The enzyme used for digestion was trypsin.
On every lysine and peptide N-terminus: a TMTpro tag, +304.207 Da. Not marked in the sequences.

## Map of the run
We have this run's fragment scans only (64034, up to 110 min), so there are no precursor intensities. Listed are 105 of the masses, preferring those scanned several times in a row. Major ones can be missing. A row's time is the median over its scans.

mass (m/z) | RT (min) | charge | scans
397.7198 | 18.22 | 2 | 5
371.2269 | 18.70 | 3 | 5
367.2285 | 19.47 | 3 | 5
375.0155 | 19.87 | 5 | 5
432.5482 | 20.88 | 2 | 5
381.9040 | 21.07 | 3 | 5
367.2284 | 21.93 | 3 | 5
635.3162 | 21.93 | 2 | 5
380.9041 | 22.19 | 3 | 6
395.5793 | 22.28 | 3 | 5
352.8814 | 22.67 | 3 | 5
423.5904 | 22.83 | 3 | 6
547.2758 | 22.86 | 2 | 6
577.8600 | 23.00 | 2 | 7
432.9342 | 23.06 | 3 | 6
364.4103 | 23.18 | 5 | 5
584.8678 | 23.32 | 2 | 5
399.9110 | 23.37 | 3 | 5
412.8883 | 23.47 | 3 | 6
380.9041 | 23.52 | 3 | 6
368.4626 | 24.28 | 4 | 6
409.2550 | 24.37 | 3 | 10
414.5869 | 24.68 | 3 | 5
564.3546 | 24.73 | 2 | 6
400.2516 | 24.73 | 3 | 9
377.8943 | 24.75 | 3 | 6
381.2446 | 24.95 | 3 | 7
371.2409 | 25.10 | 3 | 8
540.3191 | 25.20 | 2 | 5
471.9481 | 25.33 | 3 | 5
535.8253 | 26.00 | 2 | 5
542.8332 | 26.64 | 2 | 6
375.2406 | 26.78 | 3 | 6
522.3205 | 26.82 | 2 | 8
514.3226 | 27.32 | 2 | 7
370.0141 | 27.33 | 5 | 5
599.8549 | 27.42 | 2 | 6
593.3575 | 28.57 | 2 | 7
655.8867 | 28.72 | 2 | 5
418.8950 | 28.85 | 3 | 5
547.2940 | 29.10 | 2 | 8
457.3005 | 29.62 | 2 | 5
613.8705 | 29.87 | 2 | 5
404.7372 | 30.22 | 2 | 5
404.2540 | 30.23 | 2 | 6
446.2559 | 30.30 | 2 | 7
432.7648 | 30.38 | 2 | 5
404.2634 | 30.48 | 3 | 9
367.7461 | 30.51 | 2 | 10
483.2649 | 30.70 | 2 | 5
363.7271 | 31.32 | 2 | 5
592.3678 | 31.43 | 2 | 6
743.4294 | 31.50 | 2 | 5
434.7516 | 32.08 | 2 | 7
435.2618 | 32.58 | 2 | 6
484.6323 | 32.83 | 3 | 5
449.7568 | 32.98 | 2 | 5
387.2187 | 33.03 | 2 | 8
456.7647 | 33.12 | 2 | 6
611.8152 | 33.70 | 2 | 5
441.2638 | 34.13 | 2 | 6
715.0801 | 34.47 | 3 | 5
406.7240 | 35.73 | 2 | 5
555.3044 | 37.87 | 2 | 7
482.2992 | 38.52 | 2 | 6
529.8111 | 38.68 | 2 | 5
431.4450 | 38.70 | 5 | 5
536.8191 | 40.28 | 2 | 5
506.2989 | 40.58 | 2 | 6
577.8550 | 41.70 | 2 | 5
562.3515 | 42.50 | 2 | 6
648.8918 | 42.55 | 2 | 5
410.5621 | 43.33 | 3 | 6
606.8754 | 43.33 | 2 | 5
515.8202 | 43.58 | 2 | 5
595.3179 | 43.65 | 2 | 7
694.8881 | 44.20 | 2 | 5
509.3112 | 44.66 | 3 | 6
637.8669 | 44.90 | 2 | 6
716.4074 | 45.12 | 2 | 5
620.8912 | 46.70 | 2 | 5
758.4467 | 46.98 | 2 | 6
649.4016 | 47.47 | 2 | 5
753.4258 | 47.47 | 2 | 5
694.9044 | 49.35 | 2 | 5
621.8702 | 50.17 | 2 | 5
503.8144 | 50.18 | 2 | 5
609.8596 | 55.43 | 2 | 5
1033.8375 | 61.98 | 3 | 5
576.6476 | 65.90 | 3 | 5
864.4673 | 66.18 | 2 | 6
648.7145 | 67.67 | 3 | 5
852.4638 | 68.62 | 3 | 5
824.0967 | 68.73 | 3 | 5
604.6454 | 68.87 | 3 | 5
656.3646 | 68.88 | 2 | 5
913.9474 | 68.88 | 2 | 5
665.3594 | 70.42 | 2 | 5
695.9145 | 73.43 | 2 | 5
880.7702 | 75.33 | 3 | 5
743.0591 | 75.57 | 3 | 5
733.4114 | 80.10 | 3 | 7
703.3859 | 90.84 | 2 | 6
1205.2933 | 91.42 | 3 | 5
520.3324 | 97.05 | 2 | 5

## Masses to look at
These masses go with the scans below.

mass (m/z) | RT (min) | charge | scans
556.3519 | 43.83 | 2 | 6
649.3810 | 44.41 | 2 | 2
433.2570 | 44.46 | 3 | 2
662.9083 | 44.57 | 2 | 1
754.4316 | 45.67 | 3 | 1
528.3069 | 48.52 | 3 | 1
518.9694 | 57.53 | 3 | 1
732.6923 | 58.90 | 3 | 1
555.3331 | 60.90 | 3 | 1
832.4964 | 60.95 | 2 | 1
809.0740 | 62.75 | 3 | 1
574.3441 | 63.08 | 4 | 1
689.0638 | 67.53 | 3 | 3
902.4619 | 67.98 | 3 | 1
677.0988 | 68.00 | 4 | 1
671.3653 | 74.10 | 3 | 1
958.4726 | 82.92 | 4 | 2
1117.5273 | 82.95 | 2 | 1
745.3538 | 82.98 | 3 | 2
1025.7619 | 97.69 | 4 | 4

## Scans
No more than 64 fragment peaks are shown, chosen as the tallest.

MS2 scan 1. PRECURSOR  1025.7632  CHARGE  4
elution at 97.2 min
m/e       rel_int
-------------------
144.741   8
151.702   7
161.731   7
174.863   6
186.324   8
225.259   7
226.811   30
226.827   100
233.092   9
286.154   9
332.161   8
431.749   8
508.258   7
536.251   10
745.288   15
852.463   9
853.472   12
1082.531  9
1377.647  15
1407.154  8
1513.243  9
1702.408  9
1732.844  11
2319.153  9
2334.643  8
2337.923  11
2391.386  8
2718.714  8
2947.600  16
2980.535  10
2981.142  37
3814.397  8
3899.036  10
Peak labels: none made
Peptide: no confident match

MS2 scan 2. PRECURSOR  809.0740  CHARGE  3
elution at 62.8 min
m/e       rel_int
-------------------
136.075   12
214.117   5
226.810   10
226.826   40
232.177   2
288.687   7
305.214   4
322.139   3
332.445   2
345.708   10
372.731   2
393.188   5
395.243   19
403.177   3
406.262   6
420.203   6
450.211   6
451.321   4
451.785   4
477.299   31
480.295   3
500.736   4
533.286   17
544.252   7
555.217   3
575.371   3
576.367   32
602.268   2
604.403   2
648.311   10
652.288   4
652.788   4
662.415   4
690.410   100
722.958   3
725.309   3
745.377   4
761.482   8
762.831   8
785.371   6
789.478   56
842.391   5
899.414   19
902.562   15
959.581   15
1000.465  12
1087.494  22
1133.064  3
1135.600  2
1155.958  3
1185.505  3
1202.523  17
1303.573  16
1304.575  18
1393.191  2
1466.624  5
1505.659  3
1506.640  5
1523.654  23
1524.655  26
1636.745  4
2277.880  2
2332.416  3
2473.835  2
Peak labels:
  420.203 y3
  533.286 y4
  648.311 y5
  785.371 y6
  393.188 y6(2+)
  842.391 y7
  899.414 y8
  450.211 y8(2+)
  1000.465 y9
  500.736 y9(2+)
  1087.494 y10
  544.252 y10(2+)
  1202.523 y11
  1303.573 y12
  652.288 y12(2+)
  1466.624 y13
  1523.654 y14
  1636.745 y15
  406.262 b1
  477.299 b2
  576.367 b3
  690.410 b4
  789.478 b5
  902.562 b6
  959.581 b7
  403.177 y3-17
  1185.505 y11-17
  725.309 y13-17(2+)
  1506.640 y14-17
  662.415 a4
  761.482 a5
  214.117 internal VN
  322.139 internal GYT
  136.075 imm Y
  305.214 cleaved tag
  652.788 y12(2+) iso1
  1304.575 y12 iso1
  1524.655 y14 iso1
Peptide: TAVNVIGYTDSTGGHDLNMR (near certain, 99%)

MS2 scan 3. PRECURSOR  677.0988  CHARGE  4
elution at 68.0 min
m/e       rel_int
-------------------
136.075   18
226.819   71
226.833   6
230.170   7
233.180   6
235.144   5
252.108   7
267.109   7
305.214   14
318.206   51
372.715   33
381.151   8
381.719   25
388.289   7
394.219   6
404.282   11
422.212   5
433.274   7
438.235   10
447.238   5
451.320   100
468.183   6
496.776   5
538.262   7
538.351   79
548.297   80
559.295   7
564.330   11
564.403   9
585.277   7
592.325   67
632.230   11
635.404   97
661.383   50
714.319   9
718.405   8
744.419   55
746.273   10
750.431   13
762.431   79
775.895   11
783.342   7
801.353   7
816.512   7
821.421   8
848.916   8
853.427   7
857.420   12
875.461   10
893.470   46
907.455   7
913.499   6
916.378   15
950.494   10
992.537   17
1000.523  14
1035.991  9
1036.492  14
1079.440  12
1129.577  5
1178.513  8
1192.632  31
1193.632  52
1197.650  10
Peak labels:
  451.320 y1
  538.351 y2
  635.404 y3
  318.206 y3(2+)
  750.431 y4
  913.499 y5
  1000.523 y6
  1129.577 y7
  775.895 y11(2+)
  857.420 y12(2+)
  433.274 b2
  548.297 b3
  661.383 b4
  762.431 b5
  893.470 b6
  992.537 b7
  853.427 b13(2+)
  1035.991 b16(2+)
  848.916 y12-17(2+)
  744.419 b5-18
  875.461 b6-18
  252.108 internal NH
  267.109 internal HE
  381.151 internal NHE
  422.212 internal GINH
  468.183 internal NHES
  136.075 imm Y
  305.214 cleaved tag
  1036.492 b16(2+) iso1
Peptide: GADITMVYGINHESYDPSK (likely, 65%); else GADLTMVYGINHESYDPSK (long shot, 35%)
The sequence fits with Ile and with Leu.

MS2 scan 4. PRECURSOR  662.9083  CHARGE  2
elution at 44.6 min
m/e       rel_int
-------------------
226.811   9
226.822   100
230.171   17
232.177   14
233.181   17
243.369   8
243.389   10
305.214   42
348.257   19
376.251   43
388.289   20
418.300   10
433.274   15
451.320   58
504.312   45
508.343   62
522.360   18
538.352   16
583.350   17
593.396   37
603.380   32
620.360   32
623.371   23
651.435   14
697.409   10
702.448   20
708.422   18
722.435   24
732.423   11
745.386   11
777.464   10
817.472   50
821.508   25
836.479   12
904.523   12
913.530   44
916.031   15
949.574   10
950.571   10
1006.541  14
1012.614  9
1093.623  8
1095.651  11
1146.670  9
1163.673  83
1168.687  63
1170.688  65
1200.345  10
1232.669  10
Peak labels:
  451.320 y1
  508.343 y2
  623.371 y3
  722.435 y4
  821.508 y5
  949.574 y6
  376.251 b1
  504.312 b2
  603.380 b3
  702.448 b4
  817.472 b5
  348.257 a1
  305.214 cleaved tag
  950.571 y6 iso1
Peptide: AQVVN(+0.98)GK (near certain, 99%)

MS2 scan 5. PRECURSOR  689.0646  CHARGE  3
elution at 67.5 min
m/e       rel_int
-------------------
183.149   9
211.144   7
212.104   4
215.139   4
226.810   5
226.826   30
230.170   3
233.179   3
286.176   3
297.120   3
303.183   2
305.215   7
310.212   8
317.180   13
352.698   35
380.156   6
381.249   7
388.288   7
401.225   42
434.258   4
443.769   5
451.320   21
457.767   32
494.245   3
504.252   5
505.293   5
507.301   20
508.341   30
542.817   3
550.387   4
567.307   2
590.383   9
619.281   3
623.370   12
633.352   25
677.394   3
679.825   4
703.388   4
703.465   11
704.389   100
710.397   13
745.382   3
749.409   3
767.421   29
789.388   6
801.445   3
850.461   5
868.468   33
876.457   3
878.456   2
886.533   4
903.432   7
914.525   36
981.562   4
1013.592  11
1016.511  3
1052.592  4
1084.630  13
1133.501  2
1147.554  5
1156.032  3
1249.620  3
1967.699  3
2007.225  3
Peak labels:
  451.320 y1
  508.341 y2
  623.370 y3
  710.397 y4
  767.421 y5
  868.468 y6
  981.562 y7
  1052.592 y8
  434.258 b1
  505.293 b2
  633.352 b3
  704.389 b4
  801.445 b5
  914.525 b6
  1013.592 b7
  1084.630 b8
  749.409 y5-18
  850.461 y6-18
  886.533 a6
  183.149 internal PI-28
  211.144 internal PI
  215.139 internal IT
  286.176 internal AIT
  310.212 internal PIV
  381.249 internal APIV
  305.215 cleaved tag
Peptide: EAQAPIVAITGSN(+0.98)GK (near certain, 99%)

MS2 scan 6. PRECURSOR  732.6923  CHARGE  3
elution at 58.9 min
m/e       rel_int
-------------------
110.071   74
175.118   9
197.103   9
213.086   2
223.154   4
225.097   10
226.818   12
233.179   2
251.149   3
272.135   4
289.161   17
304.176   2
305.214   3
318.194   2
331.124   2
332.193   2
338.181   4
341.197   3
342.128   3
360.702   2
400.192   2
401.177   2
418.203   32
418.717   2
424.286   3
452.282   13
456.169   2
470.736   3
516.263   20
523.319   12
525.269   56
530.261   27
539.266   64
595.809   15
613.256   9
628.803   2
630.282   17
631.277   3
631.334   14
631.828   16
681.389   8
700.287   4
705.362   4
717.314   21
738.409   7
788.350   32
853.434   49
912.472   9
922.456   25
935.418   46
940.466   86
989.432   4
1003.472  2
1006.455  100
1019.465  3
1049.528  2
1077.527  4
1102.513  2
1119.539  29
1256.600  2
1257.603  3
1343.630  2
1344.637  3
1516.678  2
Peak labels:
  175.118 y1
  289.161 y2
  418.203 y3
  630.282 y5
  717.314 y6
  788.350 y7
  935.418 y8
  1006.455 y9
  1119.539 y10
  1256.600 y11
  628.803 y11(2+)
  1343.630 y12
  452.282 b1
  523.319 b2
  681.389 b4
  738.409 b5
  853.434 b6
  940.466 b7
  1077.527 b8
  539.266 b8(2+)
  595.809 b9(2+)
  272.135 y2-17
  400.192 y3-18
  401.177 y3-17
  613.256 y5-17
  700.287 y6-17
  989.432 y9-17
  1102.513 y10-17
  922.456 b7-18
  530.261 b8-18(2+)
  424.286 a1
  912.472 a7
  1049.528 a8
  197.103 internal SH-28
  213.086 internal PD
  223.154 internal HI-28
  225.097 internal SH
  251.149 internal HI
  331.124 internal GTGD
  338.181 internal SHI
  342.128 internal PDE
  456.169 internal PDEN
  110.071 imm H
  305.214 cleaved tag
  1257.603 y11 iso1
  1344.637 y12 iso1
Peptide: FAGTGDSHIAFASPDENR (near certain, 99%)

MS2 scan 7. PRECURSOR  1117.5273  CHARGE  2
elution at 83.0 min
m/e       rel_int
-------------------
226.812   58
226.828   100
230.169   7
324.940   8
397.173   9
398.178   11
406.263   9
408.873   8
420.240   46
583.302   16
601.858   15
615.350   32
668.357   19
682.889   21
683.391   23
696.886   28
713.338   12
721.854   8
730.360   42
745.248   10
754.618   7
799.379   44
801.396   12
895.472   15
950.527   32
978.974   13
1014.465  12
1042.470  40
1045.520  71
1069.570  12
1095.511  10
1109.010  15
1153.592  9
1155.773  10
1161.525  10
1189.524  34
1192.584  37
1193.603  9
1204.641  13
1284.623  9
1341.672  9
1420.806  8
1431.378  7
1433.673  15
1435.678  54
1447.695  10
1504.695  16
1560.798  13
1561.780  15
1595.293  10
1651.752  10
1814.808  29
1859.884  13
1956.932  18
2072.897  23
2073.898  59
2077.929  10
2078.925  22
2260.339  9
Peak labels:
  730.360 y6
  801.396 y7
  1045.520 y9
  1192.584 y10
  1435.678 y12
  1651.752 y14
  1814.808 y15
  420.240 b1
  583.302 b2
  799.379 b4
  1042.470 b6
  1189.524 b7
  1433.673 b9
  1504.695 b10
  713.338 y6-17
  1014.465 a6
  1109.010 prec-17(2+)
  398.178 internal PNW
Peptide: DYTDNEFPFAPNWTGR (very likely, 90%)

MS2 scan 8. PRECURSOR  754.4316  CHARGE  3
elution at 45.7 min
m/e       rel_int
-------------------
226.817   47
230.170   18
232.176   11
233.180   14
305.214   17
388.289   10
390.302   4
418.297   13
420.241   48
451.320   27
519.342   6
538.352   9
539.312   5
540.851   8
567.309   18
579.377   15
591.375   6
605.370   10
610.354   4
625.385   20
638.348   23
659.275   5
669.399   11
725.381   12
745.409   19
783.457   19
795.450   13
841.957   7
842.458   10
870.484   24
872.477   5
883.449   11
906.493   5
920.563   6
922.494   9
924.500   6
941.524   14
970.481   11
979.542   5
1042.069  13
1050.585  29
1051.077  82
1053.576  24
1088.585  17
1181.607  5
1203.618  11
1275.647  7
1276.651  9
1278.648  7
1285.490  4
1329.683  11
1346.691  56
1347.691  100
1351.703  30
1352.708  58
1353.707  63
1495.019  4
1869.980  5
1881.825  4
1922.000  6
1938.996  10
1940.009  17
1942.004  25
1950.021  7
Peak labels:
  451.320 y1
  579.377 y2
  795.450 y4
  924.500 y5
  1181.607 y7
  922.494 y10(2+)
  418.297 b1
  519.342 b2
  540.851 b4(2+)
  605.370 b5(2+)
  669.399 b6(2+)
  841.957 b9(2+)
  906.493 y5-18
  390.302 a1
  305.214 cleaved tag
  842.458 b9(2+) iso1
Peptide: LTKEEQESEQK (very likely, 90%)
Probable co-eluting peptide: DFASGTSSK (2+, m/z 754.41): y2 538.352, b2 567.309, y3 625.385, b3 638.348, b4 725.381, y5 783.457, y6 870.484, b6 883.449, y7 941.524, b7 970.481, y8 1088.585

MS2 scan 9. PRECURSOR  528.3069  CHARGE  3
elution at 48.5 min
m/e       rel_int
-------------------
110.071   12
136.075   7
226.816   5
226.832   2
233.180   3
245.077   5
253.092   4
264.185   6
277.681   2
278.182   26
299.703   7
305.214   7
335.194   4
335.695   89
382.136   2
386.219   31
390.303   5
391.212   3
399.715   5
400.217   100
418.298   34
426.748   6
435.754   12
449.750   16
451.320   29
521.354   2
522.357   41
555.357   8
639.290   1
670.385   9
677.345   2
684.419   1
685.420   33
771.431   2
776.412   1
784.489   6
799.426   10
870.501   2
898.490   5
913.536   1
Peak labels:
  451.320 y1
  522.357 y2
  685.420 y3
  784.489 y4
  913.536 y5
  418.298 b1
  555.357 b2
  278.182 b2(2+)
  670.385 b3
  335.695 b3(2+)
  799.426 b4
  400.217 b4(2+)
  898.490 b5
  449.750 b5(2+)
  391.212 b4-18(2+)
  390.303 a1
  771.431 a4
  870.501 a5
  245.077 internal DE
  253.092 internal HD
  382.136 internal HDE
  110.071 imm H
  136.075 imm Y
  305.214 cleaved tag
Peptide: LHDEVYAK (near certain, 99%)

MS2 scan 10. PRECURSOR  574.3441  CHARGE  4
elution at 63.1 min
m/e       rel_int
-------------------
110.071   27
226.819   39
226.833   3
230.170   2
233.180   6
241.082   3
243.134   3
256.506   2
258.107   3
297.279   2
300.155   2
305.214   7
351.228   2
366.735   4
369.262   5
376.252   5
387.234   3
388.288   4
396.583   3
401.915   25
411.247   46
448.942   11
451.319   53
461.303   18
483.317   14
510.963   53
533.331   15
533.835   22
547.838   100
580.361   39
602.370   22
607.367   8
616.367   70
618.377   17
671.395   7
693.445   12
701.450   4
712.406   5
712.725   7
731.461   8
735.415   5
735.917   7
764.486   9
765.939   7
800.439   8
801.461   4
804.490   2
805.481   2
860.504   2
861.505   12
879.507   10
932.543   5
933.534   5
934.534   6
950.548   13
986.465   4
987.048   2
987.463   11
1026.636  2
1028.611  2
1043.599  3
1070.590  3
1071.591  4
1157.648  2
Peak labels:
  451.319 y1
  580.361 y2
  693.445 y3
  764.486 y4
  879.507 y5
  950.548 y6
  369.262 b1(2+)
  483.317 b3(2+)
  547.838 b4(2+)
  616.367 b5(2+)
  411.247 b5(3+)
  448.942 b6(3+)
  765.939 b8(2+)
  510.963 b8(3+)
  801.461 b9(2+)
  861.505 y5-18
  932.543 y6-18
  607.367 b5-18(2+)
  243.134 internal LE
  258.107 internal ADA
  300.155 internal IAD
  110.071 imm H
  305.214 cleaved tag
Peptide: KVEEHIADALEK (near certain, 99%)

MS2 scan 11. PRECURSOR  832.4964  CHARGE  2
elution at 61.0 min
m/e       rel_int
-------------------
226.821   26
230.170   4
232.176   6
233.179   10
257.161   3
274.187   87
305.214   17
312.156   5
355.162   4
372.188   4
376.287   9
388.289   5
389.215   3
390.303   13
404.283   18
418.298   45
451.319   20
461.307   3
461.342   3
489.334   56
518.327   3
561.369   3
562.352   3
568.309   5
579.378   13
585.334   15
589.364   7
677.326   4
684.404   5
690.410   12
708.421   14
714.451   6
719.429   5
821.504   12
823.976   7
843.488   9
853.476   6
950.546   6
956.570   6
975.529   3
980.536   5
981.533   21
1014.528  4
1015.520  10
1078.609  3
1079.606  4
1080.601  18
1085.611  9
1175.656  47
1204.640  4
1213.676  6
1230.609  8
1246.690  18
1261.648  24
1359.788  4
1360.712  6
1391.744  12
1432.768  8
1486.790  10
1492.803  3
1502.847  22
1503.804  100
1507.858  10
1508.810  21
Peak labels:
  451.319 y1
  579.378 y2
  708.421 y3
  821.504 y4
  950.546 y5
  1078.609 y6
  1175.656 y7
  1246.690 y8
  418.298 b1
  489.334 b2
  714.451 b4
  843.488 b5
  956.570 b6
  1085.611 b7
  1213.676 b8
  561.369 y2-18
  562.352 y2-17
  690.410 y3-18
  390.303 a1
  461.342 a2
  823.976 prec-17(2+)
  355.162 internal PQE
  305.214 cleaved tag
  1079.606 y6 iso1
Peptide: LAPQELEQK (near certain, 99%)

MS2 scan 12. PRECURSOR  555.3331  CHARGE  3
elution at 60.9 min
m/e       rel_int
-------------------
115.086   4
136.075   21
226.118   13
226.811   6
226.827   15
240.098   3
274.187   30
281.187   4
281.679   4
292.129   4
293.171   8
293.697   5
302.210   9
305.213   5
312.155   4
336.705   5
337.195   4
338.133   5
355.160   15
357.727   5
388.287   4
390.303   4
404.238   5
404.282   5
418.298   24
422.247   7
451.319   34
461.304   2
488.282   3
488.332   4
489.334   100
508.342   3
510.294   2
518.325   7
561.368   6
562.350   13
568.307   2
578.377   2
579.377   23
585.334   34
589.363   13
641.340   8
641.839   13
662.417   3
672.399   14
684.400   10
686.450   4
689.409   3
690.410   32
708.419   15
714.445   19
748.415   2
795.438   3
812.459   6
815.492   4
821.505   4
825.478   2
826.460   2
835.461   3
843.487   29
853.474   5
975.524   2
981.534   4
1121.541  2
The same neutral mass as scan 11, in a different charge state and at about the same time. Shared peaks include that scan's b1, b2, b4, b5, y1, y2, y3 and y4.
Peak labels:
  451.319 y1
  579.377 y2
  708.419 y3
  821.505 y4
  418.298 b1
  489.334 b2
  714.445 b4
  843.487 b5
  561.368 y2-18
  562.350 y2-17
  281.679 y2-17(2+)
  690.410 y3-18
  825.478 b5-18
  826.460 b5-17
  390.303 a1
  686.450 a4
  815.492 a5
  226.118 internal PQ
  355.160 internal PQE
  305.213 cleaved tag
Peptide: LAPQELEQK (near certain, 99%)

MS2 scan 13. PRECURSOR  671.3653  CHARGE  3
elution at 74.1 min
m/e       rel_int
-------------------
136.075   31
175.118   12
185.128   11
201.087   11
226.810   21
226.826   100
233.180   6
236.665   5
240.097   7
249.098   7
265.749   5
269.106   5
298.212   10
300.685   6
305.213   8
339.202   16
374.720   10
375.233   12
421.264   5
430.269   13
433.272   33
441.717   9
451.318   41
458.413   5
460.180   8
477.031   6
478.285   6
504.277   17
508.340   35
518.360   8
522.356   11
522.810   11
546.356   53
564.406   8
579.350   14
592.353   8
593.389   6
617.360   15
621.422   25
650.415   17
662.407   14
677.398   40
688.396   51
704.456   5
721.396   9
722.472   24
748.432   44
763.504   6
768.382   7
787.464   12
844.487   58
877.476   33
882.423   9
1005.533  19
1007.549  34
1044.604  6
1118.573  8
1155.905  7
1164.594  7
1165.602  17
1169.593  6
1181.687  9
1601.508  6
Peak labels:
  175.118 y1
  375.233 y3
  504.277 y4
  617.360 y5
  688.396 y6
  787.464 y7
  844.487 y8
  1007.549 y9
  433.272 b1
  546.356 b2
  677.398 b3
  748.432 b4
  877.476 b5
  1005.533 b6
  1118.573 y10-17
  518.360 a2
  185.128 internal AI
  201.087 internal AE
  136.075 imm Y
  305.213 cleaved tag
Peptide: QLMAEQYGVAIETVR (near certain, 99%)

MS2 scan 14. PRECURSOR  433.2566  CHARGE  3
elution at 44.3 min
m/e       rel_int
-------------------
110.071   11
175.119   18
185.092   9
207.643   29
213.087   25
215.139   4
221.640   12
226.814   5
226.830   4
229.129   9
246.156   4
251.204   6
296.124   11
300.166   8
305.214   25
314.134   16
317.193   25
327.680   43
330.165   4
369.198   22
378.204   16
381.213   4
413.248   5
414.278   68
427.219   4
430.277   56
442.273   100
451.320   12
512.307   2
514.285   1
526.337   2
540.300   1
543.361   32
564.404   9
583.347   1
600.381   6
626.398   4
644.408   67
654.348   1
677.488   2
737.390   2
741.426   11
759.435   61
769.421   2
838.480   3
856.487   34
Peak labels:
  175.119 y1
  246.156 y2
  317.193 y3
  430.277 y4
  543.361 y5
  644.408 y6
  759.435 y7
  856.487 y8
  442.273 b1
  221.640 b1(2+)
  654.348 b3
  327.680 b3(2+)
  378.204 b4(2+)
  229.129 y2-17
  300.166 y3-17
  413.248 y4-17
  526.337 y5-17
  626.398 y6-18
  741.426 y7-18
  838.480 y8-18
  737.390 b4-18
  369.198 b4-18(2+)
  414.278 a1
  185.092 internal PD-28
  213.087 internal PD
  215.139 internal TL
  296.124 internal PDT-18
  314.134 internal PDT
  330.165 internal DTL
  427.219 internal PDTL
  540.300 internal PDTLL
  110.071 imm H
  305.214 cleaved tag
Peptide: HPDTLLAAR (near certain, 99%)

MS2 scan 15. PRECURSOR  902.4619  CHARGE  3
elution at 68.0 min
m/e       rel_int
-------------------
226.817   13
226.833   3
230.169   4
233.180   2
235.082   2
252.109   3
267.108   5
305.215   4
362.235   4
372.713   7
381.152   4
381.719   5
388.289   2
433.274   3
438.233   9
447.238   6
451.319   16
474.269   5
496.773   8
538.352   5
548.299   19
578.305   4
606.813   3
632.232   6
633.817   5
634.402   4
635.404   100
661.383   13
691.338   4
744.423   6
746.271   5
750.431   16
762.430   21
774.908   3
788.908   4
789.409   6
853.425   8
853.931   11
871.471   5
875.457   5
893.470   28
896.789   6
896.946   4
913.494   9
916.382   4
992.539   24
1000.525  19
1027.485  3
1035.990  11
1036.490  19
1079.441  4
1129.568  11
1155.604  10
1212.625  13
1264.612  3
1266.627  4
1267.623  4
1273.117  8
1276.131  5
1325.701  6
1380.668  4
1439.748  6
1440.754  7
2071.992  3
Peak labels:
  451.319 y1
  538.352 y2
  635.404 y3
  750.431 y4
  913.494 y5
  1000.525 y6
  1129.568 y7
  1266.627 y8
  633.817 y8(2+)
  1380.668 y9
  362.235 b1
  433.274 b2
  548.299 b3
  661.383 b4
  762.430 b5
  893.470 b6
  992.539 b7
  1155.604 b8
  1212.625 b9
  1325.701 b10
  1439.748 b11
  788.908 b12(2+)
  853.425 b13(2+)
  896.946 b14(2+)
  1035.990 b16(2+)
  744.423 b5-18
  875.457 b6-18
  1027.485 b16-17(2+)
  896.789 prec-17(3+)
  252.109 internal NH
  267.108 internal HE
  381.152 internal NHE
  305.215 cleaved tag
  789.409 b12(2+) iso1
  853.931 b13(2+) iso1
  1036.490 b16(2+) iso1
  1267.623 y8 iso1
  1440.754 b11 iso1
Peptide: GADITMVYGINHESYDPSK (likely, 65%); else GADLTMVYGINHESYDPSK (long shot, 35%)
The sequence fits with Ile and with Leu.

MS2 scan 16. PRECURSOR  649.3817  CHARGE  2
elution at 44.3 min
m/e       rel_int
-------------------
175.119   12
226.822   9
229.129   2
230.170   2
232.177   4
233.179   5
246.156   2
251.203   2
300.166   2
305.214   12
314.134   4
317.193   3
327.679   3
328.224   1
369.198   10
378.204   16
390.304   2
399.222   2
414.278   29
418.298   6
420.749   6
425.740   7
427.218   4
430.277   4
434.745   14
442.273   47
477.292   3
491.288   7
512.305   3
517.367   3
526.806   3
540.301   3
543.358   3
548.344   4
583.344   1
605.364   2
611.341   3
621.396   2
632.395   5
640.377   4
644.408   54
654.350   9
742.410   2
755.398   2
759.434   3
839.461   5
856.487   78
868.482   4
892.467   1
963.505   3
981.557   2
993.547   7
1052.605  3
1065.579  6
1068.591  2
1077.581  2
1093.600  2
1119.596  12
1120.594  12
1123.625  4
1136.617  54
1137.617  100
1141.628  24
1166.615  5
Same neutral mass as scan 14, at another charge and at about the same time. The peaks in common include scan 14's y1, y2, y3, y4, y5, y6, y7 and y8.
Peak labels:
  175.119 y1
  246.156 y2
  317.193 y3
  430.277 y4
  543.358 y5
  644.408 y6
  759.434 y7
  856.487 y8
  442.273 b1
  654.350 b3
  755.398 b4
  378.204 b4(2+)
  868.482 b5
  434.745 b5(2+)
  491.288 b6(2+)
  1052.605 b7
  526.806 b7(2+)
  229.129 y2-17
  300.166 y3-17
  742.410 y7-17
  839.461 y8-17
  369.198 b4-18(2+)
  425.740 b5-18(2+)
  414.278 a1
  640.377 prec-18(2+)
  314.134 internal PDT
  328.224 internal TLL
  427.218 internal PDTL
  540.301 internal PDTLL
  611.341 internal PDTLLA
  305.214 cleaved tag
Peptide: HPDTLLAAR (near certain, 99%)

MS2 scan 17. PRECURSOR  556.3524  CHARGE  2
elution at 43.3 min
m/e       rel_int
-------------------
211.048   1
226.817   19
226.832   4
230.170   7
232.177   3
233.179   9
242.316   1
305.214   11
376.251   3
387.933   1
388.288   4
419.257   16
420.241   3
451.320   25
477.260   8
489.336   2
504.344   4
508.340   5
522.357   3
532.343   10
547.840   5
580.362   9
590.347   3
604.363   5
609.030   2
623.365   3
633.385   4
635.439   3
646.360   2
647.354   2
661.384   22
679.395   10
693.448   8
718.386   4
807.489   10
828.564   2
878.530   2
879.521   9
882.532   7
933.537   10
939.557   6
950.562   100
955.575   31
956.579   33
Peak labels: none made
Peptide: no confident match

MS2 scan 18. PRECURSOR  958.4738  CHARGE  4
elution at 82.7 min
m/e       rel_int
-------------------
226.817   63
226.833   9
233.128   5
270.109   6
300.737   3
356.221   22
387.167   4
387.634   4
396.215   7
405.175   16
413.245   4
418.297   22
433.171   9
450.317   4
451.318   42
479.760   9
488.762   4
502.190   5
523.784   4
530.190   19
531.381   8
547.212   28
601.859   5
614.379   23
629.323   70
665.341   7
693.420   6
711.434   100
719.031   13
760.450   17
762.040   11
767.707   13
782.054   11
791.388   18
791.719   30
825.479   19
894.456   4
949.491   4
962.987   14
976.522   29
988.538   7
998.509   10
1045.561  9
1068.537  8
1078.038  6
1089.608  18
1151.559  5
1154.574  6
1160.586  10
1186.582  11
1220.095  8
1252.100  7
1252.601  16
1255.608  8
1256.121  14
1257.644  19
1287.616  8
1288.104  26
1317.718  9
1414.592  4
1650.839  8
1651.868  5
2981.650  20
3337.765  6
Peak labels:
  451.318 y1
  614.379 y2
  711.434 y3
  356.221 y3(2+)
  825.479 y4
  413.245 y4(2+)
  988.538 y5
  1045.561 y6
  1160.586 y7
  1257.644 y8
  629.323 y8(2+)
  418.297 b1
  531.381 b2
  760.450 b4
  976.522 b6
  1089.608 b7
  1317.718 b9
  1650.839 b12
  894.456 b13(2+)
  962.987 b14(2+)
  998.509 b15(2+)
  767.707 b18(3+)
  1186.582 b19(2+)
  791.388 b19(3+)
  1252.100 b20(2+)
  1287.616 b21(2+)
  693.420 y3-18
  1068.537 b17-18(2+)
  270.109 internal PN(+0.98)G
  433.171 internal PN(+0.98)GY
  547.212 internal PN(+0.98)GYN
  791.719 b19(3+) iso1
  1252.601 b20(2+) iso1
Peptide: ILNDSEIIDFADHHAGTM(+15.99)AMAPN(+0.98)GYNPYK (very likely, 90%)

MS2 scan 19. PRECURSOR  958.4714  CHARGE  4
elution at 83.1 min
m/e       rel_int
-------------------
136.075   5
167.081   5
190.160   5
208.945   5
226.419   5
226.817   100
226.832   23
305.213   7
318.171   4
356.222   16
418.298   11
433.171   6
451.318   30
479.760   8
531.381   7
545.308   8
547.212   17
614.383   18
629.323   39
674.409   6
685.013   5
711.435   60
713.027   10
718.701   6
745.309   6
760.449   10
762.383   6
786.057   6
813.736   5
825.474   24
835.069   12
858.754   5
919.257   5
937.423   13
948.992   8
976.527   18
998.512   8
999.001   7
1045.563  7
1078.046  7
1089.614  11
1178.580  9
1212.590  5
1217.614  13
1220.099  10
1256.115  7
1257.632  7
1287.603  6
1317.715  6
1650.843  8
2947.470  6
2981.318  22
Same precursor as scan 18 and at about the same time. A modification may sit on another residue here, which would move the fragments between the two sites. Shared peaks include scan 18's y1, y2, y3, y3(2+), y4, y6, y8 and y8(2+).
Peak labels:
  451.318 y1
  614.383 y2
  711.435 y3
  356.222 y3(2+)
  825.474 y4
  1045.563 y6
  1257.632 y8
  629.323 y8(2+)
  418.298 b1
  531.381 b2
  760.449 b4
  976.527 b6
  1089.614 b7
  1317.715 b9
  1650.843 b12
  998.512 b15(2+)
  685.013 b16(3+)
  718.701 b17(3+)
  762.383 b18(3+)
  1178.580 b19(2+)
  786.057 b19(3+)
  835.069 b20(3+)
  1287.603 b21(2+)
  858.754 b21(3+)
  433.171 internal PN(+0.98)GY
  547.212 internal PN(+0.98)GYN
  136.075 imm Y
  305.213 cleaved tag
Peptide: ILNDSEIIDFADHHAGTMAM(+15.99)APN(+0.98)GYNPYK (very likely, 90%)

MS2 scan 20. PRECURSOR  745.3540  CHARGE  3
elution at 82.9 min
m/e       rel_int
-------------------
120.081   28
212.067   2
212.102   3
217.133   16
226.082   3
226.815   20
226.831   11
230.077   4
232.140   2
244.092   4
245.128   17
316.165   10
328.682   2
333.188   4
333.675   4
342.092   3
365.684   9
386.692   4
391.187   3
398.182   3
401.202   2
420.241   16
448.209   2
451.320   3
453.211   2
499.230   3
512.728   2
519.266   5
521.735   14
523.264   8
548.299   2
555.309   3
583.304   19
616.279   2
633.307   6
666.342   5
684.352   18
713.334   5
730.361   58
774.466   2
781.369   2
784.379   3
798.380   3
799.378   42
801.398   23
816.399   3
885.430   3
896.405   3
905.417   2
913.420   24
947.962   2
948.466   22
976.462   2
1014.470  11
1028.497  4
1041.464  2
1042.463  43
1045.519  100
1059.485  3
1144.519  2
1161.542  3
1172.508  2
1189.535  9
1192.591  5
The same neutral mass as scan 7, at another charge and at about the same time. The peaks in common include scan 7's b2, b4, b6, b7, y6, y7, y9 and y10.
Peak labels:
  232.140 y2
  333.188 y3
  519.266 y4
  633.307 y5
  730.361 y6
  365.684 y6(2+)
  801.398 y7
  401.202 y7(2+)
  948.466 y8
  1045.519 y9
  523.264 y9(2+)
  1192.591 y10
  420.241 b1
  583.304 b2
  684.352 b3
  799.378 b4
  913.420 b5
  1042.463 b6
  1189.535 b7
  316.165 y3-17
  616.279 y5-17
  713.334 y6-17
  784.379 y7-17
  1028.497 y9-17
  666.342 b3-18
  781.369 b4-18
  1172.508 b7-17
  555.309 a2
  885.430 a5
  1014.470 a6
  1161.542 a7
  212.102 internal PN
  217.133 internal FP-28
  226.082 internal NE-18
  230.077 internal DN
  244.092 internal NE
  245.128 internal FP
  398.182 internal PNW
  499.230 internal PNWT
  120.081 imm F
Peptide: DYTDNEFPFAPNWTGR (near certain, 99%)

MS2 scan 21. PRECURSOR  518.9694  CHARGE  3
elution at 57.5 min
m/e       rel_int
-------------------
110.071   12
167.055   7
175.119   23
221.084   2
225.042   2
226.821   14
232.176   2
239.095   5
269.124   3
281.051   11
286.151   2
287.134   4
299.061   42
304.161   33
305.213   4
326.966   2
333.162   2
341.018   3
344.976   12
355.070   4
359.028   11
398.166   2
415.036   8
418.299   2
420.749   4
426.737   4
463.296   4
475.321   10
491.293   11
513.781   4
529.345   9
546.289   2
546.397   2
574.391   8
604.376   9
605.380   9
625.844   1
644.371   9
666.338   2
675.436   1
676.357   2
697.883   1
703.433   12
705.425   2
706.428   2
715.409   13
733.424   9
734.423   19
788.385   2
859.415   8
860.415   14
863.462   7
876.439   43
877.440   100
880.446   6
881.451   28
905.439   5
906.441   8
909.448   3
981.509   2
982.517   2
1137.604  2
Peak labels:
  175.119 y1
  529.345 y4
  644.371 y5
  715.409 y6
  426.737 y7(2+)
  981.509 y8
  1137.604 y10
  418.299 b1
  475.321 b2
  574.391 b3
  703.433 b4
  420.749 b5(2+)
  513.781 b7(2+)
  625.844 b9-17(2+)
  546.397 a3
  675.436 a4
  110.071 imm H
  305.213 cleaved tag
  982.517 y8 iso1
Peptide: LGVEHADLQIR (near certain, 99%)

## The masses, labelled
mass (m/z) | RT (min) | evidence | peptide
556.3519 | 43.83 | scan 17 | not assigned
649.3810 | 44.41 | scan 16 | HPDTLLAAR
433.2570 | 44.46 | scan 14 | HPDTLLAAR
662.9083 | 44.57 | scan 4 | AQVVN(+0.98)GK
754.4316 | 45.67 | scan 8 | LTKEEQESEQK
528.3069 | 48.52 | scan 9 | LHDEVYAK
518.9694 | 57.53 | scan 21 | LGVEHADLQIR
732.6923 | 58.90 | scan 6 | FAGTGDSHIAFASPDENR
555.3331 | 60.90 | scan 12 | LAPQELEQK
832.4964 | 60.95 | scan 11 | LAPQELEQK
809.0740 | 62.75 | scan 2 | TAVNVIGYTDSTGGHDLNMR
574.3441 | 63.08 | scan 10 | KVEEHIADALEK
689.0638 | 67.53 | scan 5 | EAQAPIVAITGSN(+0.98)GK
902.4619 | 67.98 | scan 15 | GADITMVYGINHESYDPSK (I or L uncertain)
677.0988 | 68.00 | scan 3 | GADITMVYGINHESYDPSK (I or L uncertain)
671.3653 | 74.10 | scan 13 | QLMAEQYGVAIETVR
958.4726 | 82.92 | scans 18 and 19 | ILNDSEIIDFADHHAGTM(+15.99)AMAPN(+0.98)GYNPYK
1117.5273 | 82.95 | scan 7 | DYTDNEFPFAPNWTGR
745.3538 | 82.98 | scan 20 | DYTDNEFPFAPNWTGR
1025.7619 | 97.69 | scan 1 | not assigned